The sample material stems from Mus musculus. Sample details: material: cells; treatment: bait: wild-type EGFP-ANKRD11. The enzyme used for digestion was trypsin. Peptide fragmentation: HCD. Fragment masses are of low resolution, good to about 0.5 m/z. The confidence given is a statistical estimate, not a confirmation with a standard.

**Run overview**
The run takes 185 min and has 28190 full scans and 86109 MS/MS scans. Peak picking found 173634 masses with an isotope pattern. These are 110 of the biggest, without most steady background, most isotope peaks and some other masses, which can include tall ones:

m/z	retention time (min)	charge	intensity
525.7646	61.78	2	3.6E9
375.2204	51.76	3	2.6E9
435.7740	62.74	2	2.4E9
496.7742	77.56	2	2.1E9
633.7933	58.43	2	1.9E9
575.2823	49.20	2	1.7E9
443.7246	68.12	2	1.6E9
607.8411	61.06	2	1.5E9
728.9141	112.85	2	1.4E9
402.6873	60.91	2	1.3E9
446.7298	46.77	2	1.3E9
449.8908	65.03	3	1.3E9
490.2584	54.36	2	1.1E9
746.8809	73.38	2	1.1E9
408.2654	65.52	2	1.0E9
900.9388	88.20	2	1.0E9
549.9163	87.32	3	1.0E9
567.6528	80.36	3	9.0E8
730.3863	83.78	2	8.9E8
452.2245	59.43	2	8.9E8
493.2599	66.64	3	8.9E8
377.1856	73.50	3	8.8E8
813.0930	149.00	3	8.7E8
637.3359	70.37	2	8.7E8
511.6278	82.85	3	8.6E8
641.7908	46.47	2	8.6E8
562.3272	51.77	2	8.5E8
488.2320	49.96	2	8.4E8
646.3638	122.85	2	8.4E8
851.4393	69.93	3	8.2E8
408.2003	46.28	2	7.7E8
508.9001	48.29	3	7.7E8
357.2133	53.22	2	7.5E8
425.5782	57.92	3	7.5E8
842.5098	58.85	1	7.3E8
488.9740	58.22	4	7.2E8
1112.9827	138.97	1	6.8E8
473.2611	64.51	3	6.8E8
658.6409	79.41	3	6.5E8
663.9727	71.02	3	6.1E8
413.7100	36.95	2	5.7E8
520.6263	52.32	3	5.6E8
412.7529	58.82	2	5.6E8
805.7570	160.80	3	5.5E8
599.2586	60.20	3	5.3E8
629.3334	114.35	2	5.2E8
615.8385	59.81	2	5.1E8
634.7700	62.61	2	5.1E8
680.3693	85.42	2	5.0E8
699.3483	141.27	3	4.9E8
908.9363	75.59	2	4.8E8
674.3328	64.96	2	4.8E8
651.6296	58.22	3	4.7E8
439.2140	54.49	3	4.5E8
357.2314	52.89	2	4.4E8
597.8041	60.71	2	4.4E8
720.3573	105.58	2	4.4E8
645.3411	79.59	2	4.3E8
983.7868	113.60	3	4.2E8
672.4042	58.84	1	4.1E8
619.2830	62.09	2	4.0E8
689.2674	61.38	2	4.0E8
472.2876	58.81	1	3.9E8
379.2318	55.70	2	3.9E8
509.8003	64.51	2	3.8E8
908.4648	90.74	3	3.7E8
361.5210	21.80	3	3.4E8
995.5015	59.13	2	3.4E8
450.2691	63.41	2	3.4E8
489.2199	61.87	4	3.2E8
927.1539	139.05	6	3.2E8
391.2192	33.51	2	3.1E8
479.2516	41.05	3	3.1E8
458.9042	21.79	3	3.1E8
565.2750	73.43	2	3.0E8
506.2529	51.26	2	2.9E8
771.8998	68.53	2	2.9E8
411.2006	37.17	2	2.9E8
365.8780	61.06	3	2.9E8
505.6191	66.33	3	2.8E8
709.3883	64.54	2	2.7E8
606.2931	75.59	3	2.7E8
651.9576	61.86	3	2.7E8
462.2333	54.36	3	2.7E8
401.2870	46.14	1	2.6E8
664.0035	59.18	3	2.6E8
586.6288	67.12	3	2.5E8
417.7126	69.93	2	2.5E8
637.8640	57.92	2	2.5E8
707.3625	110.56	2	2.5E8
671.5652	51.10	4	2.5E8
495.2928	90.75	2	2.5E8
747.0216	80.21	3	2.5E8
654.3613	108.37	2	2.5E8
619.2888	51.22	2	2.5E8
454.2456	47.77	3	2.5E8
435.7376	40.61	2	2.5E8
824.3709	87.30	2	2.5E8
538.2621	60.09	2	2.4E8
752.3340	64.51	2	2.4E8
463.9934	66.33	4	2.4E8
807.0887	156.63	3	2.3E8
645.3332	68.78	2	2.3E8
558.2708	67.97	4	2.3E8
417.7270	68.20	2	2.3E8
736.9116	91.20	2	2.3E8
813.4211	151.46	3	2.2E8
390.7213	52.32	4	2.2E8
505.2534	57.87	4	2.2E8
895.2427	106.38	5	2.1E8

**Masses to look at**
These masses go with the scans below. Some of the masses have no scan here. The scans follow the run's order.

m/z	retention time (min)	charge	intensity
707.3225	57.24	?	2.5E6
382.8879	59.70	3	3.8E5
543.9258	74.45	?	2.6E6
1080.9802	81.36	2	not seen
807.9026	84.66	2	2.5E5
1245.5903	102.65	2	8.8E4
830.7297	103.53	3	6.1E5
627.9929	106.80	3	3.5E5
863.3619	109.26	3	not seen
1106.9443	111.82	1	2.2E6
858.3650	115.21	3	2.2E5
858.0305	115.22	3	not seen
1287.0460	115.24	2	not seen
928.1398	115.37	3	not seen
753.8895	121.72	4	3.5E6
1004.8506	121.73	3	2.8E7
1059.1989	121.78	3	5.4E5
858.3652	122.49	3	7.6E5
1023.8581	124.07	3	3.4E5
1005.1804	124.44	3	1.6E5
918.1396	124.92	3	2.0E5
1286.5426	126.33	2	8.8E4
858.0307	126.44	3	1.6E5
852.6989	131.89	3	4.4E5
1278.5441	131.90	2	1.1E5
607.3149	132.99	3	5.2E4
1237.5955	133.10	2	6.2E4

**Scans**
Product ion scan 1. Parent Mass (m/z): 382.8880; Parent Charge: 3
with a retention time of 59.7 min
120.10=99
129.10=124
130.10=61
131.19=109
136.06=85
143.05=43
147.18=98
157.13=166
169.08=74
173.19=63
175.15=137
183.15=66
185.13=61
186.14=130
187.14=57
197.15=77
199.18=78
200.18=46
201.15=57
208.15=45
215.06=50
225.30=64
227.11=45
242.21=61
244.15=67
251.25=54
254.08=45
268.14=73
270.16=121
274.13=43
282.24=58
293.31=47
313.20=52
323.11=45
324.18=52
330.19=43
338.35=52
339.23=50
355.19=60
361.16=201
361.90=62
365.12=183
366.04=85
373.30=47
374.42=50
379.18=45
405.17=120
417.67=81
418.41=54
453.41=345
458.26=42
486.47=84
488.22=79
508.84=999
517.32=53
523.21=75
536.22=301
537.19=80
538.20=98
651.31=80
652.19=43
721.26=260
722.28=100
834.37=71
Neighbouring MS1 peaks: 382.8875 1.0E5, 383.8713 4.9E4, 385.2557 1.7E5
Putative peptide: IQAIK[Carbamidomethyl]MMVR
Conf.: 90%
Labelled peaks: 453.41 (y7(2+)), 536.22 (y4), 721.26 (y5), 361.16 (y5(2+)), 157.13 (y1-H2O or b3(2+)), 175.15 (y1), 405.17 (y3), 722.28 (y5 isotope), 417.67 (y6(2+)), 537.19 (y4 isotope), 834.37 (y6), 242.21 (b2), 517.32 (y8(2+)), 313.20 (b3), 274.13 (y2)

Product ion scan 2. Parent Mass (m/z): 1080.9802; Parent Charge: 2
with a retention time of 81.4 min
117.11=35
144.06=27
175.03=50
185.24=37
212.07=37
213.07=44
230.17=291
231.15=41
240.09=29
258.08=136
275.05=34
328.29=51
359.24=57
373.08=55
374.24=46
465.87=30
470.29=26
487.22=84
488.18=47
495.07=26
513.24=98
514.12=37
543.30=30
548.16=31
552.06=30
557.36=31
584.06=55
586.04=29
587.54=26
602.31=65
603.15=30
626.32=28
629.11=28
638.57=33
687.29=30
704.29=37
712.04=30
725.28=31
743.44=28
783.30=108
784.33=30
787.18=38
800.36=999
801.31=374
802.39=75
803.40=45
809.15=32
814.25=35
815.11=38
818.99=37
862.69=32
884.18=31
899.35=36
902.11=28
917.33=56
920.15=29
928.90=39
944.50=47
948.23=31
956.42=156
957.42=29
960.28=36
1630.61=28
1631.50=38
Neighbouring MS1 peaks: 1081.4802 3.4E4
Putative peptide: [Carbamidomethyl]-SIDGTADDEDEGVPTDQAIR
Conf.: 70%
Labelled peaks: 800.36 (y7), 801.31 (y7 isotope), 230.17 (a2), 956.42 (y9), 258.08 (b2), 783.30 (y7-NH3), 513.24 (b5-H2O), 487.22 (y4), 359.24 (y3), 373.08 (b3), 175.03 (y1), 899.35 (y8), 814.25 (b8-H2O), 117.11 (a1), 543.30 (y10(2+)), 784.33 (y7-NH3 isotope), 240.09 (b2-H2O), 957.42 (y9 isotope), 1630.61 (y15), 470.29 (y4-NH3)

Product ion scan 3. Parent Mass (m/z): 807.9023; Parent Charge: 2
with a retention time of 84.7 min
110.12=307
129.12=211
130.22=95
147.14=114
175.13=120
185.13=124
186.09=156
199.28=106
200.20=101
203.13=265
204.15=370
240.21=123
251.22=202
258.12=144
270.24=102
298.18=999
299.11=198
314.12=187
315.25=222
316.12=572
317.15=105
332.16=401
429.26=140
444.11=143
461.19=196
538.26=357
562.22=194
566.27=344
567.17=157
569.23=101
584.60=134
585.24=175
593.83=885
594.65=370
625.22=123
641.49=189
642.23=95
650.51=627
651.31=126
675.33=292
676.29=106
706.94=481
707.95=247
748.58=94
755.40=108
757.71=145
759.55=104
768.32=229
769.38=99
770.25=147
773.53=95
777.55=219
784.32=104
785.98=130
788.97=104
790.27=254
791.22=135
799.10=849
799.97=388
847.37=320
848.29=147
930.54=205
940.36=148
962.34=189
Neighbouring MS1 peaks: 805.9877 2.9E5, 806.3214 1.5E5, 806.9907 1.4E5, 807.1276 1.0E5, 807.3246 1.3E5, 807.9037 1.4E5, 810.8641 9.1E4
Putative peptide: TTILHSDGDLTEQGK
Conf.: 99%
Labelled peaks: 298.18 (b3-H2O), 593.83 (y11(2+)), 799.10 (p-H2O(2+)), 650.51 (y12(2+)), 316.12 (b3), 706.94 (y13(2+)), 332.16 (y3), 204.15 (y2), 538.26 (a5), 566.27 (b5), 847.37 (y8), 110.12 (imm(H)), 675.33 (y6), 203.13 (b2), 790.27 (y7), 768.32 (b7), 129.12 (y1-H2O), 461.19 (y4), 562.22 (y5), 962.34 (y9), 314.12 (y3-H2O), 567.17 (b5 isotope), 186.09 (y2-H2O), 940.36 (b9), 848.29 (y8 isotope), 429.26 (b4), 791.22 (y7 isotope), 185.13 (b2-H2O), 175.13 (a2), 147.14 (y1), 676.29 (y6 isotope), 769.38 (b7 isotope)

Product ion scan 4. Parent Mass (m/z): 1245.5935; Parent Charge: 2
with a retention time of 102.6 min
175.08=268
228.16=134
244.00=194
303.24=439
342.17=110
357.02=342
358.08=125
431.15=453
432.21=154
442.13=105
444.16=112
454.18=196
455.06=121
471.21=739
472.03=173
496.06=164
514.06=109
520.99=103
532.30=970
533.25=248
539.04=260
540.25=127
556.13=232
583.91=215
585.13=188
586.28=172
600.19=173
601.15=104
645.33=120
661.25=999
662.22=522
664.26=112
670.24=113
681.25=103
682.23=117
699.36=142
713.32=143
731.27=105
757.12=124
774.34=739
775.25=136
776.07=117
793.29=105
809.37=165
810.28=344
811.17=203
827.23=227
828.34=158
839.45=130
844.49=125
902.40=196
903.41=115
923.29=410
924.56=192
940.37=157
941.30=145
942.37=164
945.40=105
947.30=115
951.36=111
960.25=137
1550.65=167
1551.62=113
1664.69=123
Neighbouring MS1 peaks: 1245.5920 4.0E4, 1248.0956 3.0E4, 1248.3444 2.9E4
Putative peptide: INNEIDQLMNQM[Oxidation]QQIETQQR
Conf.: 50%
Also possible: INNEIDQLM[Oxidation]NQMQQIETQQR [45%]
The doubt is over which residue is modified.
Labelled peaks, taking the likeliest candidate: 661.25 (y5), 532.30 (y4), 774.34 (y6), 471.21 (b4), 662.22 (y5 isotope), 431.15 (y3), 303.24 (y2), 923.29 (b8-NH3), 810.28 (b7-NH3), 175.08 (y1), 533.25 (y4 isotope), 827.23 (b7), 811.17 (b7-NH3 isotope), 454.18 (b4-NH3), 902.40 (y7), 472.03 (b4 isotope), 1550.65 (y12), 809.37 (b7-H2O), 940.37 (b8), 432.21 (y3 isotope), 699.36 (b6), 775.25 (y6 isotope), 228.16 (b2), 682.23 (b6-NH3), 903.41 (y7 isotope), 1551.62 (y12 isotope), 342.17 (b3), 681.25 (b6-H2O)

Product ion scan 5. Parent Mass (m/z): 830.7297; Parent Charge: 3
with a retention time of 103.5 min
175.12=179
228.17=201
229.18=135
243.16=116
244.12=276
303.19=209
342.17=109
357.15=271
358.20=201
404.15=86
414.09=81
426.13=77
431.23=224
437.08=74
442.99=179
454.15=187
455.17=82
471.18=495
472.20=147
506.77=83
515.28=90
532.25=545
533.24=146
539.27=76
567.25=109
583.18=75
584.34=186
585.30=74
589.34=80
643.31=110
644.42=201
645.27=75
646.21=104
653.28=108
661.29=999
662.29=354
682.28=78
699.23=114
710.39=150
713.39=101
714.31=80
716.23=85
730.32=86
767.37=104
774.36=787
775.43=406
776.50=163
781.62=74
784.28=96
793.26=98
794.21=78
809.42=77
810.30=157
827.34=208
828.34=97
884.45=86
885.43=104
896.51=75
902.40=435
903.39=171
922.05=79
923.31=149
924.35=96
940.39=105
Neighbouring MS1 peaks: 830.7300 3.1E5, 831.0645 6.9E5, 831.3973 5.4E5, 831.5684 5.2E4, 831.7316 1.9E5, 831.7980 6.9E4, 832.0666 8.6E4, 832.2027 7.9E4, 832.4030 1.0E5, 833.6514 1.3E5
Putative peptide: INNEIDQLMNQM[Oxidation]QQIETQQR
Conf.: 95%
Labelled peaks: 661.29 (y5), 774.36 (y6), 532.25 (y4), 471.18 (b4), 902.40 (y7), 775.43 (y6 isotope), 662.29 (y5 isotope), 431.23 (y3), 303.19 (y2), 827.34 (b7), 228.17 (b2), 454.15 (b4-NH3), 584.34 (b5 or b10-H2O(2+)), 175.12 (y1), 903.39 (y7 isotope), 810.30 (b7-NH3), 710.39 (y11(2+)), 472.20 (b4 isotope), 533.24 (y4 isotope), 699.23 (b6), 643.31 (y5-H2O), 342.17 (b3), 567.25 (b5-NH3), 653.28 (y10(2+)), 940.39 (b8), 885.43 (y7-NH3), 828.34 (b7 isotope), 515.28 (y4-NH3), 884.45 (y7-H2O), 589.34 (y9(2+)), 682.28 (b6-NH3), 809.42 (b7-H2O), 896.51 (y14(2+))

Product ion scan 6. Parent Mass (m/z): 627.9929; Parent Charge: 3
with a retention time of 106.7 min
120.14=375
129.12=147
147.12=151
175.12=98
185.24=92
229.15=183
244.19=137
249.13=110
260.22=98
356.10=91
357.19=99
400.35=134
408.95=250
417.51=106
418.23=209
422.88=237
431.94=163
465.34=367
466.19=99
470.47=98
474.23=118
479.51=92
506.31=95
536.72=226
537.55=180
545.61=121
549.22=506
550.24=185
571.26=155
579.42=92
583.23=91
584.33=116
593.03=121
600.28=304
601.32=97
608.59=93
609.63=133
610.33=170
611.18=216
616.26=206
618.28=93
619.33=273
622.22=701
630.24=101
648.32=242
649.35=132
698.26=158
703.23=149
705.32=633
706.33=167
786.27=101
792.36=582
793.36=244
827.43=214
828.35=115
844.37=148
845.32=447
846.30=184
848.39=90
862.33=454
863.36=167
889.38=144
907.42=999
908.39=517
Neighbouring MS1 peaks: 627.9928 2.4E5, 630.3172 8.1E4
Putative peptide: QDLKETFIDSGVMSAIK
Conf.: 99%
Labelled peaks: 907.42 (y9), 622.22 (p-H2O(3+)), 705.32 (y7), 792.36 (y8), 908.39 (y9 isotope), 549.22 (y5), 862.33 (b7), 845.32 (b7-NH3), 120.14 (imm(F)), 793.36 (y8 isotope), 648.32 (y6), 536.72 (b9-H2O(2+)), 418.23 (y4), 550.24 (y5 isotope), 846.30 (b7-NH3 isotope), 863.36 (b7 isotope), 706.33 (y7 isotope), 698.26 (b6-NH3), 147.12 (y1), 844.37 (b7-H2O), 649.35 (y6 isotope), 584.33 (y11(2+)), 357.19 (b3), 260.22 (y2), 618.28 (b11(2+))

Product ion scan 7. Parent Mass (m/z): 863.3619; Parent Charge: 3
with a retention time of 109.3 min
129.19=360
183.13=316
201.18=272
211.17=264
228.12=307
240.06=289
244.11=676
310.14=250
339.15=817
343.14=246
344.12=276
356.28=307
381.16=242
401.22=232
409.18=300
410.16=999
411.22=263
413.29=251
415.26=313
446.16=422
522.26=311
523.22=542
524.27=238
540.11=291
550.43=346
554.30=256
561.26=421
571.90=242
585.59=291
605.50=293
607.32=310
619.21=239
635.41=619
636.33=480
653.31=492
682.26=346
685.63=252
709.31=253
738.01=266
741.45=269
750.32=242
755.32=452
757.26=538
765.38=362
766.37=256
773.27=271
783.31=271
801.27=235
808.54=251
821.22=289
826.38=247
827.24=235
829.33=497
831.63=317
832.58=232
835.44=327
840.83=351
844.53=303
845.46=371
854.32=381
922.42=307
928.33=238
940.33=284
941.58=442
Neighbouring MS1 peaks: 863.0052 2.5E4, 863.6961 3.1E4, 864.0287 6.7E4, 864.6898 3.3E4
Putative peptide: GTSLMEDDEEPIVEDVM[Oxidation]M[Oxidation]SSEGR
Conf.: 90%
Labelled peaks: 829.33 (y7), 682.26 (y6), 415.26 (y7(2+)), 344.12 (y3-NH3), 773.27 (b14(2+)), 741.45 (y13(2+)), 709.31 (b13(2+)), 343.14 (y3-H2O), 619.21 (b6), 928.33 (y8)

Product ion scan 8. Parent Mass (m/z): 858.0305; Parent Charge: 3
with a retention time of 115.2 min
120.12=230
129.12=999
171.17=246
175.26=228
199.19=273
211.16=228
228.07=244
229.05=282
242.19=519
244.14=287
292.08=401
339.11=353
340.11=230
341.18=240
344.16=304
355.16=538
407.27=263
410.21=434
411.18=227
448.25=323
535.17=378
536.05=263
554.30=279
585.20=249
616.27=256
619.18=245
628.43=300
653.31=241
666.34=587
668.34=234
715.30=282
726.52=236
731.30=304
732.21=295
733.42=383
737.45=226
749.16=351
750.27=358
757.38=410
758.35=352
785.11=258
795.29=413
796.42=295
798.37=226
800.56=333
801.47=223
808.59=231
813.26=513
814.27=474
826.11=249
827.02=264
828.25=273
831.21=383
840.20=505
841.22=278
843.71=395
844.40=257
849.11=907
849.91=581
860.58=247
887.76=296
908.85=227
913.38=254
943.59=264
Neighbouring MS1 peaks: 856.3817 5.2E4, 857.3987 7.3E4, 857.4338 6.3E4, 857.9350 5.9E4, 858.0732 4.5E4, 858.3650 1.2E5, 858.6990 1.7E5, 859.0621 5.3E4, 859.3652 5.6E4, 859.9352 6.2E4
Compared with scan 7, the neutral mass is about 15.99 Da lighter. Recurring here: scan 7's b6. Moved by the same mass, divided by the ion's charge: scan 7's y6 to 666.34, y7 to 813.26, y7(2+) to 407.27, y13(2+) to 733.42.
Putative peptide: GTSLMEDDEEPIVEDVM[Oxidation]MSSEGR
Conf.: 90%
Labelled peaks: 849.11 (b8), 666.34 (y6), 849.91 (b8 isotope), 813.26 (y7), 733.42 (y13(2+)), 831.21 (b15(2+) or b8-H2O), 535.17 (y5), 448.25 (y4), 628.43 (y11(2+)), 407.27 (y7(2+)), 619.18 (b6), 228.07 (b3-H2O), 341.18 (b4-H2O), 175.26 (y1)

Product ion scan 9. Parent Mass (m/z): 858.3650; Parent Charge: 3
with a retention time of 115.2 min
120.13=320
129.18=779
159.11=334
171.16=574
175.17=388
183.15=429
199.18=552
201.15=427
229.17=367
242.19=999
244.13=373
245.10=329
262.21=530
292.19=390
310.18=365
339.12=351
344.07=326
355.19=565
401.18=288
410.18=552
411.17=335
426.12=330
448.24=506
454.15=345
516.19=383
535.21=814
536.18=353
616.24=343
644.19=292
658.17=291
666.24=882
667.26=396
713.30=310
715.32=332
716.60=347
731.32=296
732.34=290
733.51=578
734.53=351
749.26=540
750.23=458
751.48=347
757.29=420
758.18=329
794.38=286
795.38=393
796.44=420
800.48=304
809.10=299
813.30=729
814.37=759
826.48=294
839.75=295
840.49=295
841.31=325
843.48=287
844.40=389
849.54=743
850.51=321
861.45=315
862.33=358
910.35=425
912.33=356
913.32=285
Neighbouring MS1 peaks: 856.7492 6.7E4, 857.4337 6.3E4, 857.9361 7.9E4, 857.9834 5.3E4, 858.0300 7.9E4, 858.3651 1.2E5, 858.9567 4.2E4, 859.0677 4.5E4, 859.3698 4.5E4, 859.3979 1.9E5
Putative peptide: GTSLMEDDEEPIVEDVM[Oxidation]MSSEGR picked at isotope +1
Conf.: 80%
Also possible: GTSLMEDDEEPIVEDVMM[Oxidation]SSEGR picked at isotope +1 [5%]
The doubt is over which residue is modified.
Labelled peaks, taking the likeliest candidate: 666.24 (y6), 535.21 (y5), 813.30 (y7), 733.51 (y13(2+)), 448.24 (y4), 667.26 (y6 isotope), 175.17 (y1), 862.33 (y15(2+)), 912.33 (y8), 536.18 (y5 isotope), 159.11 (b2)

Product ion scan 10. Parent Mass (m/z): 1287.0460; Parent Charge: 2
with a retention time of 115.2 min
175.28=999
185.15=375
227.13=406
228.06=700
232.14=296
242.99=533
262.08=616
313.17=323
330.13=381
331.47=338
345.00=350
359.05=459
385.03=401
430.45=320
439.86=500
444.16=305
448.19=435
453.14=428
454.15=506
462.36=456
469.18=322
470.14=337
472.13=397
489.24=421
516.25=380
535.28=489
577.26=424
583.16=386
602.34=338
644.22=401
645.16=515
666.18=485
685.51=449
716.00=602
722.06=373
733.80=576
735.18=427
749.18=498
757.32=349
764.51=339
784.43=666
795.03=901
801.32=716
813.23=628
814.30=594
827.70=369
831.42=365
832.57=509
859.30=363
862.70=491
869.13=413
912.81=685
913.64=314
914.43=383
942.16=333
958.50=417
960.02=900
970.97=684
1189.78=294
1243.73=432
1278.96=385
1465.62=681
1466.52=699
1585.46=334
Putative peptide: GTSLMEDDEEPIVEDVM[Oxidation]MSSEGR picked at isotope +1
Conf.: 80%
Also possible: GTSLMEDDEEPIVEDVMM[Oxidation]SSEGR picked at isotope +1 [10%]
The doubt is over which residue is modified.
Labelled peaks, taking the likeliest candidate: 175.28 (y1), 228.06 (b3-H2O), 1466.52 (y13 isotope), 1465.62 (y13), 813.23 (y7), 535.28 (y5), 666.18 (y6), 359.05 (b4), 448.19 (y4), 472.13 (b5-H2O), 232.14 (y2)

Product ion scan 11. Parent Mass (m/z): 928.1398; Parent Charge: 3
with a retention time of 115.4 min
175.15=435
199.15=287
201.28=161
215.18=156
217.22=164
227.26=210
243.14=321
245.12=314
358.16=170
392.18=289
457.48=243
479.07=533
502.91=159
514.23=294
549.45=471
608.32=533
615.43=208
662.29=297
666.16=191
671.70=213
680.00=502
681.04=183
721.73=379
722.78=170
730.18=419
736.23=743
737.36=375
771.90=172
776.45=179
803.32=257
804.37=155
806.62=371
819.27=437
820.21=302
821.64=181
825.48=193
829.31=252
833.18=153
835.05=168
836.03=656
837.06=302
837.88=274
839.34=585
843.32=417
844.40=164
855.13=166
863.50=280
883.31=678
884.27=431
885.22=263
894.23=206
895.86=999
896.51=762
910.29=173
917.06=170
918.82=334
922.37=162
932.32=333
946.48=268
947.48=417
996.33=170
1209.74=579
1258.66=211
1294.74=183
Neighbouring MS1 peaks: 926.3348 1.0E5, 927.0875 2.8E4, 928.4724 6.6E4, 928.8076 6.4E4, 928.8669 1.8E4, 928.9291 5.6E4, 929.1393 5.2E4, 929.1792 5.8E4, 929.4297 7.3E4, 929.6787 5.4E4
Putative peptide: LIGQHLNGLGLNQTVDLLM[Oxidation]QESGC[Carbamidomethyl]R
Conf.: 99%
Labelled peaks: 736.23 (y6), 883.31 (y7), 479.07 (y4), 608.32 (y5), 680.00 (b13(2+)), 549.45 (b5), 175.15 (y1), 884.27 (y7 isotope), 730.18 (b14(2+)), 737.36 (y6 isotope), 918.82 (y16(2+)), 662.29 (b6 or y11(2+)), 392.18 (y3), 199.15 (a2), 946.48 (b9), 227.26 (b2), 894.23 (b17(2+)), 776.45 (b7), 996.33 (y8), 922.37 (p-H2O(3+))

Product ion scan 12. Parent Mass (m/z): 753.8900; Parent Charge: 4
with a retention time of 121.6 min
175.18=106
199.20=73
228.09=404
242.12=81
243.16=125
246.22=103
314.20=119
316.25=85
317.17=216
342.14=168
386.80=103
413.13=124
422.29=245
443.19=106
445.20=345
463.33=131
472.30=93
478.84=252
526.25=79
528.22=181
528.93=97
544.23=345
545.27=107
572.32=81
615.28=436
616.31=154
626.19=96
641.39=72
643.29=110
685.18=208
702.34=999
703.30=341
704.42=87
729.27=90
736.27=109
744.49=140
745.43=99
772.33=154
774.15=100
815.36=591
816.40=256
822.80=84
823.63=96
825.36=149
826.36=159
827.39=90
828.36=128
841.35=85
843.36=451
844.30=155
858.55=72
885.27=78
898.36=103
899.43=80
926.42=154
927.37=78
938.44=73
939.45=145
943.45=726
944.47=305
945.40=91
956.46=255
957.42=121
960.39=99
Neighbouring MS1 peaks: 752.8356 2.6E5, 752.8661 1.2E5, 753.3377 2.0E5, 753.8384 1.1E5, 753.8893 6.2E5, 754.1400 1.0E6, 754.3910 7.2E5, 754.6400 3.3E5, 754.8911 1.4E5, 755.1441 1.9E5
Putative peptide: VQNTSLEAIVQNASSDNQGIQLSAVQAAR
Conf.: 99%
Labelled peaks: 702.34 (y7), 943.45 (y9), 815.36 (y8), 843.36 (b8), 615.28 (y6), 228.09 (b2), 445.20 (y4), 544.23 (y5), 703.30 (y7 isotope), 944.47 (y9 isotope), 816.40 (y8 isotope), 956.46 (b9), 317.17 (y3), 342.14 (b3), 826.36 (b8-NH3), 844.30 (b8 isotope), 616.31 (y6 isotope), 772.33 (b7), 926.42 (y9-NH3), 825.36 (b8-H2O), 939.45 (b9-NH3), 957.42 (b9 isotope), 314.20 (a3), 643.29 (b6), 545.27 (y5 isotope), 175.18 (y1), 443.19 (b4), 246.22 (y2), 528.93 (y10(2+)), 472.30 (y9(2+)), 827.39 (b8-NH3 isotope), 822.80 (y16(2+)), 526.25 (y5-H2O), 927.37 (y9-NH3 isotope), 938.44 (b9-H2O), 858.55 (y17(2+))

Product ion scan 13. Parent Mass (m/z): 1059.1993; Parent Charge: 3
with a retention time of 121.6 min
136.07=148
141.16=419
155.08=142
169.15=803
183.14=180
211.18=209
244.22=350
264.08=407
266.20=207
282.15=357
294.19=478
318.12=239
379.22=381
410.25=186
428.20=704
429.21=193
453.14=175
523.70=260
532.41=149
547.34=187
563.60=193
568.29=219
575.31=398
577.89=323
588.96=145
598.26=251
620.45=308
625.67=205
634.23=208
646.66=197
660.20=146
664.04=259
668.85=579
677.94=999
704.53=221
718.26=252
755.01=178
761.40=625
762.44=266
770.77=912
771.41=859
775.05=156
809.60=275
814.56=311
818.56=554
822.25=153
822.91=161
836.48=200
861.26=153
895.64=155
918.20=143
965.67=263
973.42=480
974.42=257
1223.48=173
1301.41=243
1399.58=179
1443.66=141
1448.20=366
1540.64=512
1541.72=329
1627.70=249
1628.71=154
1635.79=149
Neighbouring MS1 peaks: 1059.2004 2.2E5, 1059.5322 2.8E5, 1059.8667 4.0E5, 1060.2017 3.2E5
Putative peptide: APLPPVPAEK[Carbamidomethyl]FAC[Carbamidomethyl]LSPGYYSPDYGIPSPK
Conf.: 35%
Also possible: APLPPVPAEK[Carbamidomethyl]FAC[Carbamidomethyl]LSPGYYSPDYGLPSPK [35%]
Leucine and isoleucine cannot be told apart here.
Labelled peaks, taking the likeliest candidate: 770.77 (y14(2+)), 169.15 (b2), 428.20 (y4), 761.40 (y7), 818.56 (b15(2+)), 1540.64 (y14), 973.42 (y9), 141.16 (a2), 264.08 (b3-H2O), 575.31 (b6), 379.22 (b4), 1448.20 (y26(2+)), 282.15 (b3), 244.22 (y2), 1541.72 (y14 isotope), 814.56 (y15(2+)), 809.60 (b15-H2O(2+)), 762.44 (y7 isotope), 965.67 (y26(3+)), 974.42 (y9 isotope), 718.26 (b13(2+)), 598.26 (y6), 1627.70 (y15), 1301.41 (y23(2+)), 429.21 (y4 isotope), 547.34 (a6), 410.25 (y4-H2O), 1399.58 (y25(2+)), 1223.48 (y11), 775.05 (b14(2+)), 895.64 (b17(2+)), 1628.71 (y15 isotope), 1635.79 (b15), 136.07 (imm(Y)), 1443.66 (y13)

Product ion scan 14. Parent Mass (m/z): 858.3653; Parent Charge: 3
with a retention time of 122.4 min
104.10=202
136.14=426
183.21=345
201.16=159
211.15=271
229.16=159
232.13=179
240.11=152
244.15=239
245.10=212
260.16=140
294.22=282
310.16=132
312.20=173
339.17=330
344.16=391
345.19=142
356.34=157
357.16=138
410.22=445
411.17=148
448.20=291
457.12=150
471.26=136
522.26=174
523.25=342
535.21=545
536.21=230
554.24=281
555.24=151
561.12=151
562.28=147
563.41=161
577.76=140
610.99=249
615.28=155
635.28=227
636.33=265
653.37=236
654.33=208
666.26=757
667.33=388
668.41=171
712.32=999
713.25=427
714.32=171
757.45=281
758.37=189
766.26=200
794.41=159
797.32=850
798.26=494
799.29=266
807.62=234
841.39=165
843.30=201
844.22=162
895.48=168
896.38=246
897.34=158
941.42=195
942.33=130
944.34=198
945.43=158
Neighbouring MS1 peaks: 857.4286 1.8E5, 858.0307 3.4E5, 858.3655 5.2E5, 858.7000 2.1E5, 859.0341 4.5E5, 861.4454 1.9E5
Putative peptide: GTSLM[Oxidation]EDDEEPIVEDVMMSSEGR picked at isotope +1
Conf.: 90%
Labelled peaks: 797.32 (y7), 666.26 (y6), 535.21 (y5), 798.26 (y7 isotope), 344.16 (y3-NH3), 448.20 (y4), 610.99 (b11(2+)), 896.38 (y8), 536.21 (y5 isotope), 635.28 (b6), 104.10 (imm(M)), 232.13 (y2), 897.34 (y8 isotope)

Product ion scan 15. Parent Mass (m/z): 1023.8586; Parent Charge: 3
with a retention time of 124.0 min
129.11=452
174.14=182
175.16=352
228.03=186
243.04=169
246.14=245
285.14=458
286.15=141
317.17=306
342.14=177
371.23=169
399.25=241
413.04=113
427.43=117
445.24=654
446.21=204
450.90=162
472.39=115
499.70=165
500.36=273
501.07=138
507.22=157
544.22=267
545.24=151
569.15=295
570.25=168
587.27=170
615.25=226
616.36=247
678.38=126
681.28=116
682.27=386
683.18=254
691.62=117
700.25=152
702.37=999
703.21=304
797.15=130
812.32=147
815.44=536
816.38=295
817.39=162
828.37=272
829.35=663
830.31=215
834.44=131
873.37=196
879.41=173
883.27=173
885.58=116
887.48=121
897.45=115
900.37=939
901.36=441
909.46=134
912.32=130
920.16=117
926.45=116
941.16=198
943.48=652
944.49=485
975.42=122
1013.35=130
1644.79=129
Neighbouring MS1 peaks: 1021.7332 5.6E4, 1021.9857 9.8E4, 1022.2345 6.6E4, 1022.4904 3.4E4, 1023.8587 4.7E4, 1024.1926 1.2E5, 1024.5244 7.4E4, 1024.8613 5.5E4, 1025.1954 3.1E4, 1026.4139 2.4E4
Relative to scan 12, the neutral mass is about 57.02 Da heavier. Shared peaks include that scan's y3, y4, y5, y6, y7, y8, y9 and y9(2+). Moved by the same mass: scan 12's b2 to 285.14, b3 to 399.25, b4 to 500.36, b6 to 700.25, b7 to 829.35.
Putative peptide: [Carbamidomethyl]-VQNTSLEAIVQNASSDNQGIQLSAVQAAR
Conf.: 70%
Labelled peaks: 702.37 (y7), 900.37 (b8), 829.35 (b7), 445.24 (y4), 943.48 (y9), 815.44 (y8), 944.49 (y9 isotope), 285.14 (b2), 129.11 (a1), 901.36 (b8 isotope), 682.27 (b6-H2O), 175.16 (y1), 317.17 (y3), 703.21 (y7 isotope), 816.38 (y8 isotope), 569.15 (b5-H2O), 500.36 (b4), 544.22 (y5), 246.14 (y2), 399.25 (b3), 615.25 (y6), 830.31 (b7 isotope), 446.21 (y4 isotope), 228.03 (y2-H2O), 587.27 (b5), 371.23 (a3), 450.90 (b8(2+)), 507.22 (b9(2+)), 700.25 (b6), 812.32 (b7-NH3), 1013.35 (b9), 1644.79 (y16), 678.38 (y13(2+)), 926.45 (y9-NH3), 472.39 (y9(2+))

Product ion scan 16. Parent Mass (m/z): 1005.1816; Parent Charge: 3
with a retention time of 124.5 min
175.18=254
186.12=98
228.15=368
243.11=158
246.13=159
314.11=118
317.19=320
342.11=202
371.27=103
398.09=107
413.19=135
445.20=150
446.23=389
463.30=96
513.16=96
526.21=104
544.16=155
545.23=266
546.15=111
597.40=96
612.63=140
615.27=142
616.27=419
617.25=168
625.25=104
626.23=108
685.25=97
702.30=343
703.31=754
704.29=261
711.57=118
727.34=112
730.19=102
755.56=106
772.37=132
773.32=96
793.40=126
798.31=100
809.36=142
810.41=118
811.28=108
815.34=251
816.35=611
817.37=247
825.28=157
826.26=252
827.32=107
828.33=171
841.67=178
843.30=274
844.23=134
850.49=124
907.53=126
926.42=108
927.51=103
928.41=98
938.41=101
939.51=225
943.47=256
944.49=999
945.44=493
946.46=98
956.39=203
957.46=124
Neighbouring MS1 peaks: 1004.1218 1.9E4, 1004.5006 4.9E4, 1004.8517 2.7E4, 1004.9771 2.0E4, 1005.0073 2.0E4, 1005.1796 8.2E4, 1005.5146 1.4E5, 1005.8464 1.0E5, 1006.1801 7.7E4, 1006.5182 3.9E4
Against scan 12, this peptide measures about 0.99 Da heavier. Recurring here: scan 12's b2, b3, b7, b8, b9, y1, y2 and y3.
Putative peptide: VQNTSLEAIVQNASSDNQGIQLSAVQ[Deamidated]AAR
Conf.: 80%
Also possible: VQNTSLEAIVQNASSDNQGIQLSAVQAAR picked at isotope +1 [5%]
Either deamidation, or the instrument picked a heavier isotope.
Labelled peaks, taking the likeliest candidate: 944.49 (y9), 703.31 (y7), 816.35 (y8), 945.44 (y9 isotope), 616.27 (y6), 446.23 (y4), 228.15 (b2), 317.19 (y3), 843.30 (b8), 545.23 (y5), 704.29 (y7 isotope), 175.18 (y1), 817.37 (y8 isotope), 956.39 (b9), 342.11 (b3), 617.25 (y6 isotope), 246.13 (y2), 615.27 (a6), 844.23 (b8 isotope), 772.37 (b7), 957.46 (b9 isotope), 314.11 (a3), 546.15 (y5 isotope), 626.23 (b6-NH3), 926.42 (y9-H2O), 625.25 (b6-H2O), 938.41 (b9-H2O), 513.16 (b5-NH3)

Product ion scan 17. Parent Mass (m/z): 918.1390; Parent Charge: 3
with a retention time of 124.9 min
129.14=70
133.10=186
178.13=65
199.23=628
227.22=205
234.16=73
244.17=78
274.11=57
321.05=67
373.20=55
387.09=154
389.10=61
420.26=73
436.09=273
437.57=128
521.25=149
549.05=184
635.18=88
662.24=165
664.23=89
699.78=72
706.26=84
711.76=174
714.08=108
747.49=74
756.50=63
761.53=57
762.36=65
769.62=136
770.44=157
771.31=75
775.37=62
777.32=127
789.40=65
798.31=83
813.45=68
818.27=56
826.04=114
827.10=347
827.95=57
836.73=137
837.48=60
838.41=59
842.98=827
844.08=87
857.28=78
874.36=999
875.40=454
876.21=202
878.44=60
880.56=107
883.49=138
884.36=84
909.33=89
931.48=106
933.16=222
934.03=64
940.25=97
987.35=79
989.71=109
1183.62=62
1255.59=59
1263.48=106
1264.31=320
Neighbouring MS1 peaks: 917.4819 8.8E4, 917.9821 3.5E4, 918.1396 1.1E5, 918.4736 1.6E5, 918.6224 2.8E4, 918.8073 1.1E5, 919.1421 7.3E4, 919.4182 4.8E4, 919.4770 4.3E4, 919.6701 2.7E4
Putative peptide: LIC[Carbamidomethyl]C[Carbamidomethyl]DILDVLDK[Carbamidomethyl]HLIPAANTGESK
Conf.: 45%
Also possible: LIC[Carbamidomethyl]C[Carbamidomethyl]DILDVLDKH[Carbamidomethyl]LIPAANTGESK [25%]
The doubt is over which residue is modified.
Labelled peaks, taking the likeliest candidate: 874.36 (y9), 842.98 (y22(3+)), 199.23 (a2), 827.10 (b13(2+)), 933.16 (y17(2+)), 227.22 (b2), 711.76 (y13(2+)), 662.24 (b5), 387.09 (b3), 521.25 (y5), 883.49 (b14(2+)), 769.62 (y14(2+)), 777.32 (y8), 826.04 (y15(2+)), 989.71 (y18(2+)), 880.56 (y23(3+)), 931.48 (b15-NH3(2+) or b15-H2O(2+)), 1263.48 (y22(2+)), 940.25 (b15(2+)), 635.18 (y6), 706.26 (y7), 987.35 (y10), 857.28 (y9-NH3), 420.26 (y4), 234.16 (y2), 129.14 (y1-H2O), 789.40 (y21(3+)), 775.37 (b6), 1183.62 (y21(2+)), 389.10 (y8(2+)), 274.11 (b4(2+))

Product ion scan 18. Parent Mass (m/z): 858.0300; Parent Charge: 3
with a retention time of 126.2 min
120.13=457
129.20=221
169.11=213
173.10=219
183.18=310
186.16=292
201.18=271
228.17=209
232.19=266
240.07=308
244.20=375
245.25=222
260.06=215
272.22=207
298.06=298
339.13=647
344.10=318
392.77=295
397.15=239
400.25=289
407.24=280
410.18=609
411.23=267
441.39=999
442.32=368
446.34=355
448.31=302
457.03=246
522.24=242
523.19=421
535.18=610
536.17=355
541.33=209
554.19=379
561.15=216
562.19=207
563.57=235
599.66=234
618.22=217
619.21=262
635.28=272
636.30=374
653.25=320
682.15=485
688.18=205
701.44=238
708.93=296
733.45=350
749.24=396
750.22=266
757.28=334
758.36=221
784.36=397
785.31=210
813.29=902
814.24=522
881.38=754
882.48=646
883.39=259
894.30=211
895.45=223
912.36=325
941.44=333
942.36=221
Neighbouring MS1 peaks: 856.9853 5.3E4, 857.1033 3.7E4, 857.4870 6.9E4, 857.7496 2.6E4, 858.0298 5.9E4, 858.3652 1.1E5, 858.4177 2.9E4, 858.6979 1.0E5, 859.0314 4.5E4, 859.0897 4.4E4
The same precursor as scan 8, but 11 min later. A modification may sit on another residue here, which would move the fragments between the two sites. Recurring here: that scan's b6, y4, y5, y7, y7(2+) and y13(2+).
Putative peptide: GTSLMEDDEEPIVEDVMM[Oxidation]SSEGR
Conf.: 85%
Labelled peaks: 813.29 (y7), 535.18 (y5), 814.24 (y7 isotope), 682.15 (y6), 733.45 (y13(2+)), 912.36 (y8), 448.31 (y4), 708.93 (b13(2+)), 407.24 (y7(2+)), 232.19 (y2), 619.21 (b6), 894.30 (y8-H2O)

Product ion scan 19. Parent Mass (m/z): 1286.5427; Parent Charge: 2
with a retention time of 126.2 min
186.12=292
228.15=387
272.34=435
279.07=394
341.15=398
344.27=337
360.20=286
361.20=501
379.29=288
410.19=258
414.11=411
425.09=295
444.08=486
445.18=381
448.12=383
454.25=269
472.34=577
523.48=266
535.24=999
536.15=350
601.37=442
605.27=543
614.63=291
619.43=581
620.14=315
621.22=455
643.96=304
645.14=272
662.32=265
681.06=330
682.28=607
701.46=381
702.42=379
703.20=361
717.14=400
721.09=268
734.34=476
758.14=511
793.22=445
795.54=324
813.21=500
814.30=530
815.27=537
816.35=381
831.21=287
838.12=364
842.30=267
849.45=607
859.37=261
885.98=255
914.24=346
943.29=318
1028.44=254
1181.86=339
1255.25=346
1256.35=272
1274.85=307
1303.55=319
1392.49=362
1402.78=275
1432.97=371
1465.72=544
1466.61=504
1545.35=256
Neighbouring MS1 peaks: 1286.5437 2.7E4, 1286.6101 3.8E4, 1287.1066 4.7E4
The same neutral mass as scan 8, in a different charge state, but 11 min later. The peaks in common include scan 8's b6, b8, y4, y5 and y7.
Putative peptide: GTSLMEDDEEPIVEDVM[Oxidation]MSSEGR
Conf.: 60%
Also possible: GTSLMEDDEEPIVEDVMM[Oxidation]SSEGR [25%]
The doubt is over which residue is modified.
Labelled peaks, taking the likeliest candidate: 535.24 (y5), 849.45 (b8), 619.43 (b6), 472.34 (b5-H2O), 1465.72 (y13), 1466.61 (y13 isotope), 361.20 (y3), 813.21 (y7), 734.34 (b7), 601.37 (b6-H2O), 341.15 (b4-H2O), 228.15 (b3-H2O), 448.12 (y4), 536.15 (y5 isotope), 831.21 (b8-H2O)

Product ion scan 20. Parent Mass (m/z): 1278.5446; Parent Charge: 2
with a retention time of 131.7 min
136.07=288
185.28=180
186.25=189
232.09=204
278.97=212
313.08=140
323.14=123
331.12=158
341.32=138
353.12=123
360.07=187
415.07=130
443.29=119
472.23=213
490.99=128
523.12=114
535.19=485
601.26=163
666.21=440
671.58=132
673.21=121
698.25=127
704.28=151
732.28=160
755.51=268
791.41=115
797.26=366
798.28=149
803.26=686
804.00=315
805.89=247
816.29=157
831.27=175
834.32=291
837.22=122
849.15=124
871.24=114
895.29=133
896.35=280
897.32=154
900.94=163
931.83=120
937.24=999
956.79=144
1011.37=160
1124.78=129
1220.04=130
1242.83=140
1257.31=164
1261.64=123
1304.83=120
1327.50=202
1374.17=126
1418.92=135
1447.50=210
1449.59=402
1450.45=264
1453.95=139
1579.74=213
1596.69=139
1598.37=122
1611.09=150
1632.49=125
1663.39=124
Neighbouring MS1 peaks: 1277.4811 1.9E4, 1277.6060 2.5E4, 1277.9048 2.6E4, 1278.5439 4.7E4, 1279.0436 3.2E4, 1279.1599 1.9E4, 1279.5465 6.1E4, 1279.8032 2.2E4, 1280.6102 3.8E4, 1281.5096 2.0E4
Against scan 18, this peptide measures about 15.99 Da lighter. Shared peaks include scan 18's y2 and y5. Moved by the same mass: that scan's y6 to 666.21, y7 to 797.26, y8 to 896.35.
Putative peptide: GTSLMEDDEEPIVEDVMMSSEGR
Conf.: 90%
Labelled peaks: 535.19 (y5), 666.21 (y6), 1449.59 (y13), 797.26 (y7), 896.35 (y8), 1450.45 (y13 isotope), 472.23 (b5-H2O), 232.09 (y2), 831.27 (b8-H2O), 601.26 (b6-H2O), 1011.37 (y9), 331.12 (a4), 897.32 (y8 isotope), 798.28 (y7 isotope), 849.15 (b8)

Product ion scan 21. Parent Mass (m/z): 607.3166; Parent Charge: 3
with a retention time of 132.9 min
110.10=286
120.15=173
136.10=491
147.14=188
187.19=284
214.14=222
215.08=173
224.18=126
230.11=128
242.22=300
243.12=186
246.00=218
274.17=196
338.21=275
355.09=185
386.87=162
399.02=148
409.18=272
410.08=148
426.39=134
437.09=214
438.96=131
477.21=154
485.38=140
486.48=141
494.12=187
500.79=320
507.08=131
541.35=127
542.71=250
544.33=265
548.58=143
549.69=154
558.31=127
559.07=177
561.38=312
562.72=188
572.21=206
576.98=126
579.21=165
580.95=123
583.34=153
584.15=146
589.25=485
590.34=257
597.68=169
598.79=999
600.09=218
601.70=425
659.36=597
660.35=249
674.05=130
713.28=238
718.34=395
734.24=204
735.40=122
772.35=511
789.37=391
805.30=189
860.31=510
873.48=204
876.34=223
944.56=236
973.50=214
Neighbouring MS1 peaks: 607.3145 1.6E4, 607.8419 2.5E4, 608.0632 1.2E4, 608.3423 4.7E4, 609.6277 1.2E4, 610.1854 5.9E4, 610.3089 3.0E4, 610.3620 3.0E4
Putative peptide: C[Carbamidomethyl]LYYLYATLDLNAVK
Conf.: 99%
Labelled peaks: 659.36 (y6), 772.35 (y7), 136.10 (imm(Y)), 409.18 (a3), 544.33 (y5), 660.35 (y6 isotope), 713.28 (b5), 944.56 (y9), 876.34 (b6), 246.00 (y2 or a2), 437.09 (b3), 572.21 (a4 or b9-H2O(2+)), 873.48 (y8), 274.17 (b2), 147.14 (y1), 386.87 (y7(2+))

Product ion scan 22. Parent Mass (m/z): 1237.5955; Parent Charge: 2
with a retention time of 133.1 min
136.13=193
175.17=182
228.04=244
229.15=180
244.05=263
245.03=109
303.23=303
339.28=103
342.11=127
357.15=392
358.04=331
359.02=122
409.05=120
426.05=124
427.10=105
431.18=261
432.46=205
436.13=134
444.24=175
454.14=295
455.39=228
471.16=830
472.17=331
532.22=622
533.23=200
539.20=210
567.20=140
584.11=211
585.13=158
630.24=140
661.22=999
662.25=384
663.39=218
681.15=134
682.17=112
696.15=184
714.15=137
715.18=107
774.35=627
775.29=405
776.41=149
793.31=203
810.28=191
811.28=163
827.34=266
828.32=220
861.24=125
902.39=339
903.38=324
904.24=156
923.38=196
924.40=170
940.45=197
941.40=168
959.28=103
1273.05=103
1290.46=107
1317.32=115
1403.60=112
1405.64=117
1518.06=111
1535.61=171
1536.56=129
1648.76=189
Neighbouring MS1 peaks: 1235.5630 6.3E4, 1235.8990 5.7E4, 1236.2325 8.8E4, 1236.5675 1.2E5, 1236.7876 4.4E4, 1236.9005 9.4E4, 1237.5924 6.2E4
Against scan 5, the neutral mass is about 15.99 Da lighter. Shared peaks include scan 5's b8, y1, y2, y3, y4, y5, y6 and y7.
Putative peptide: INNEIDQLMNQMQQIETQQR
Conf.: 99%
Labelled peaks: 661.22 (y5), 471.16 (b4), 774.35 (y6), 532.22 (y4), 775.29 (y6 isotope), 662.25 (y5 isotope), 902.39 (y7), 472.17 (b4 isotope), 303.23 (y2), 454.14 (b4-NH3), 827.34 (b7), 431.18 (y3), 228.04 (b2), 584.11 (b5), 533.23 (y4 isotope), 940.45 (b8), 923.38 (b8-NH3), 810.28 (b7-NH3), 175.17 (y1), 567.20 (b5-NH3), 342.11 (b3), 1403.60 (y11)

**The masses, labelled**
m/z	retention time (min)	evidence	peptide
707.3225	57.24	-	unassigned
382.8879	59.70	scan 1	IQAIK[Carbamidomethyl]MMVR
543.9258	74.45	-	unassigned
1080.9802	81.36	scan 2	[Carbamidomethyl]-SIDGTADDEDEGVPTDQAIR (uncertain)
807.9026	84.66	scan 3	TTILHSDGDLTEQGK
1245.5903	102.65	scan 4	INNEIDQLMNQM[Oxidation]QQIETQQR (site uncertain)
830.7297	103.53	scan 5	INNEIDQLMNQM[Oxidation]QQIETQQR
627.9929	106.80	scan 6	QDLKETFIDSGVMSAIK
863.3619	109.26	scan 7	GTSLMEDDEEPIVEDVM[Oxidation]M[Oxidation]SSEGR
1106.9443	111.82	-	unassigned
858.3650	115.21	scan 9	GTSLMEDDEEPIVEDVM[Oxidation]MSSEGR picked at isotope +1 (site uncertain)
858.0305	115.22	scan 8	GTSLMEDDEEPIVEDVM[Oxidation]MSSEGR
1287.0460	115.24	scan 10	GTSLMEDDEEPIVEDVM[Oxidation]MSSEGR picked at isotope +1 (site uncertain)
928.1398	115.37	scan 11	LIGQHLNGLGLNQTVDLLM[Oxidation]QESGC[Carbamidomethyl]R
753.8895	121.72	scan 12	VQNTSLEAIVQNASSDNQGIQLSAVQAAR
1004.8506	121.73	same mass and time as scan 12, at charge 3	VQNTSLEAIVQNASSDNQGIQLSAVQAAR
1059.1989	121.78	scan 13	APLPPVPAEK[Carbamidomethyl]FAC[Carbamidomethyl]LSPGYYSPDYGIPSPK (only a guess)
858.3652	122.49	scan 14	GTSLM[Oxidation]EDDEEPIVEDVMMSSEGR picked at isotope +1
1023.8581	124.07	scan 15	[Carbamidomethyl]-VQNTSLEAIVQNASSDNQGIQLSAVQAAR (uncertain)
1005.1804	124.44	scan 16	VQNTSLEAIVQNASSDNQGIQLSAVQ[Deamidated]AAR (uncertain)
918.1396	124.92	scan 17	LIC[Carbamidomethyl]C[Carbamidomethyl]DILDVLDK[Carbamidomethyl]HLIPAANTGESK (only a guess)
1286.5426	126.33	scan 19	GTSLMEDDEEPIVEDVM[Oxidation]MSSEGR (site uncertain)
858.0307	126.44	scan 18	GTSLMEDDEEPIVEDVMM[Oxidation]SSEGR
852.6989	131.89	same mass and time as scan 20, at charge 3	GTSLMEDDEEPIVEDVMMSSEGR
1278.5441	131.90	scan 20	GTSLMEDDEEPIVEDVMMSSEGR
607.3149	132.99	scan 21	C[Carbamidomethyl]LYYLYATLDLNAVK
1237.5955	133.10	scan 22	INNEIDQLMNQMQQIETQQR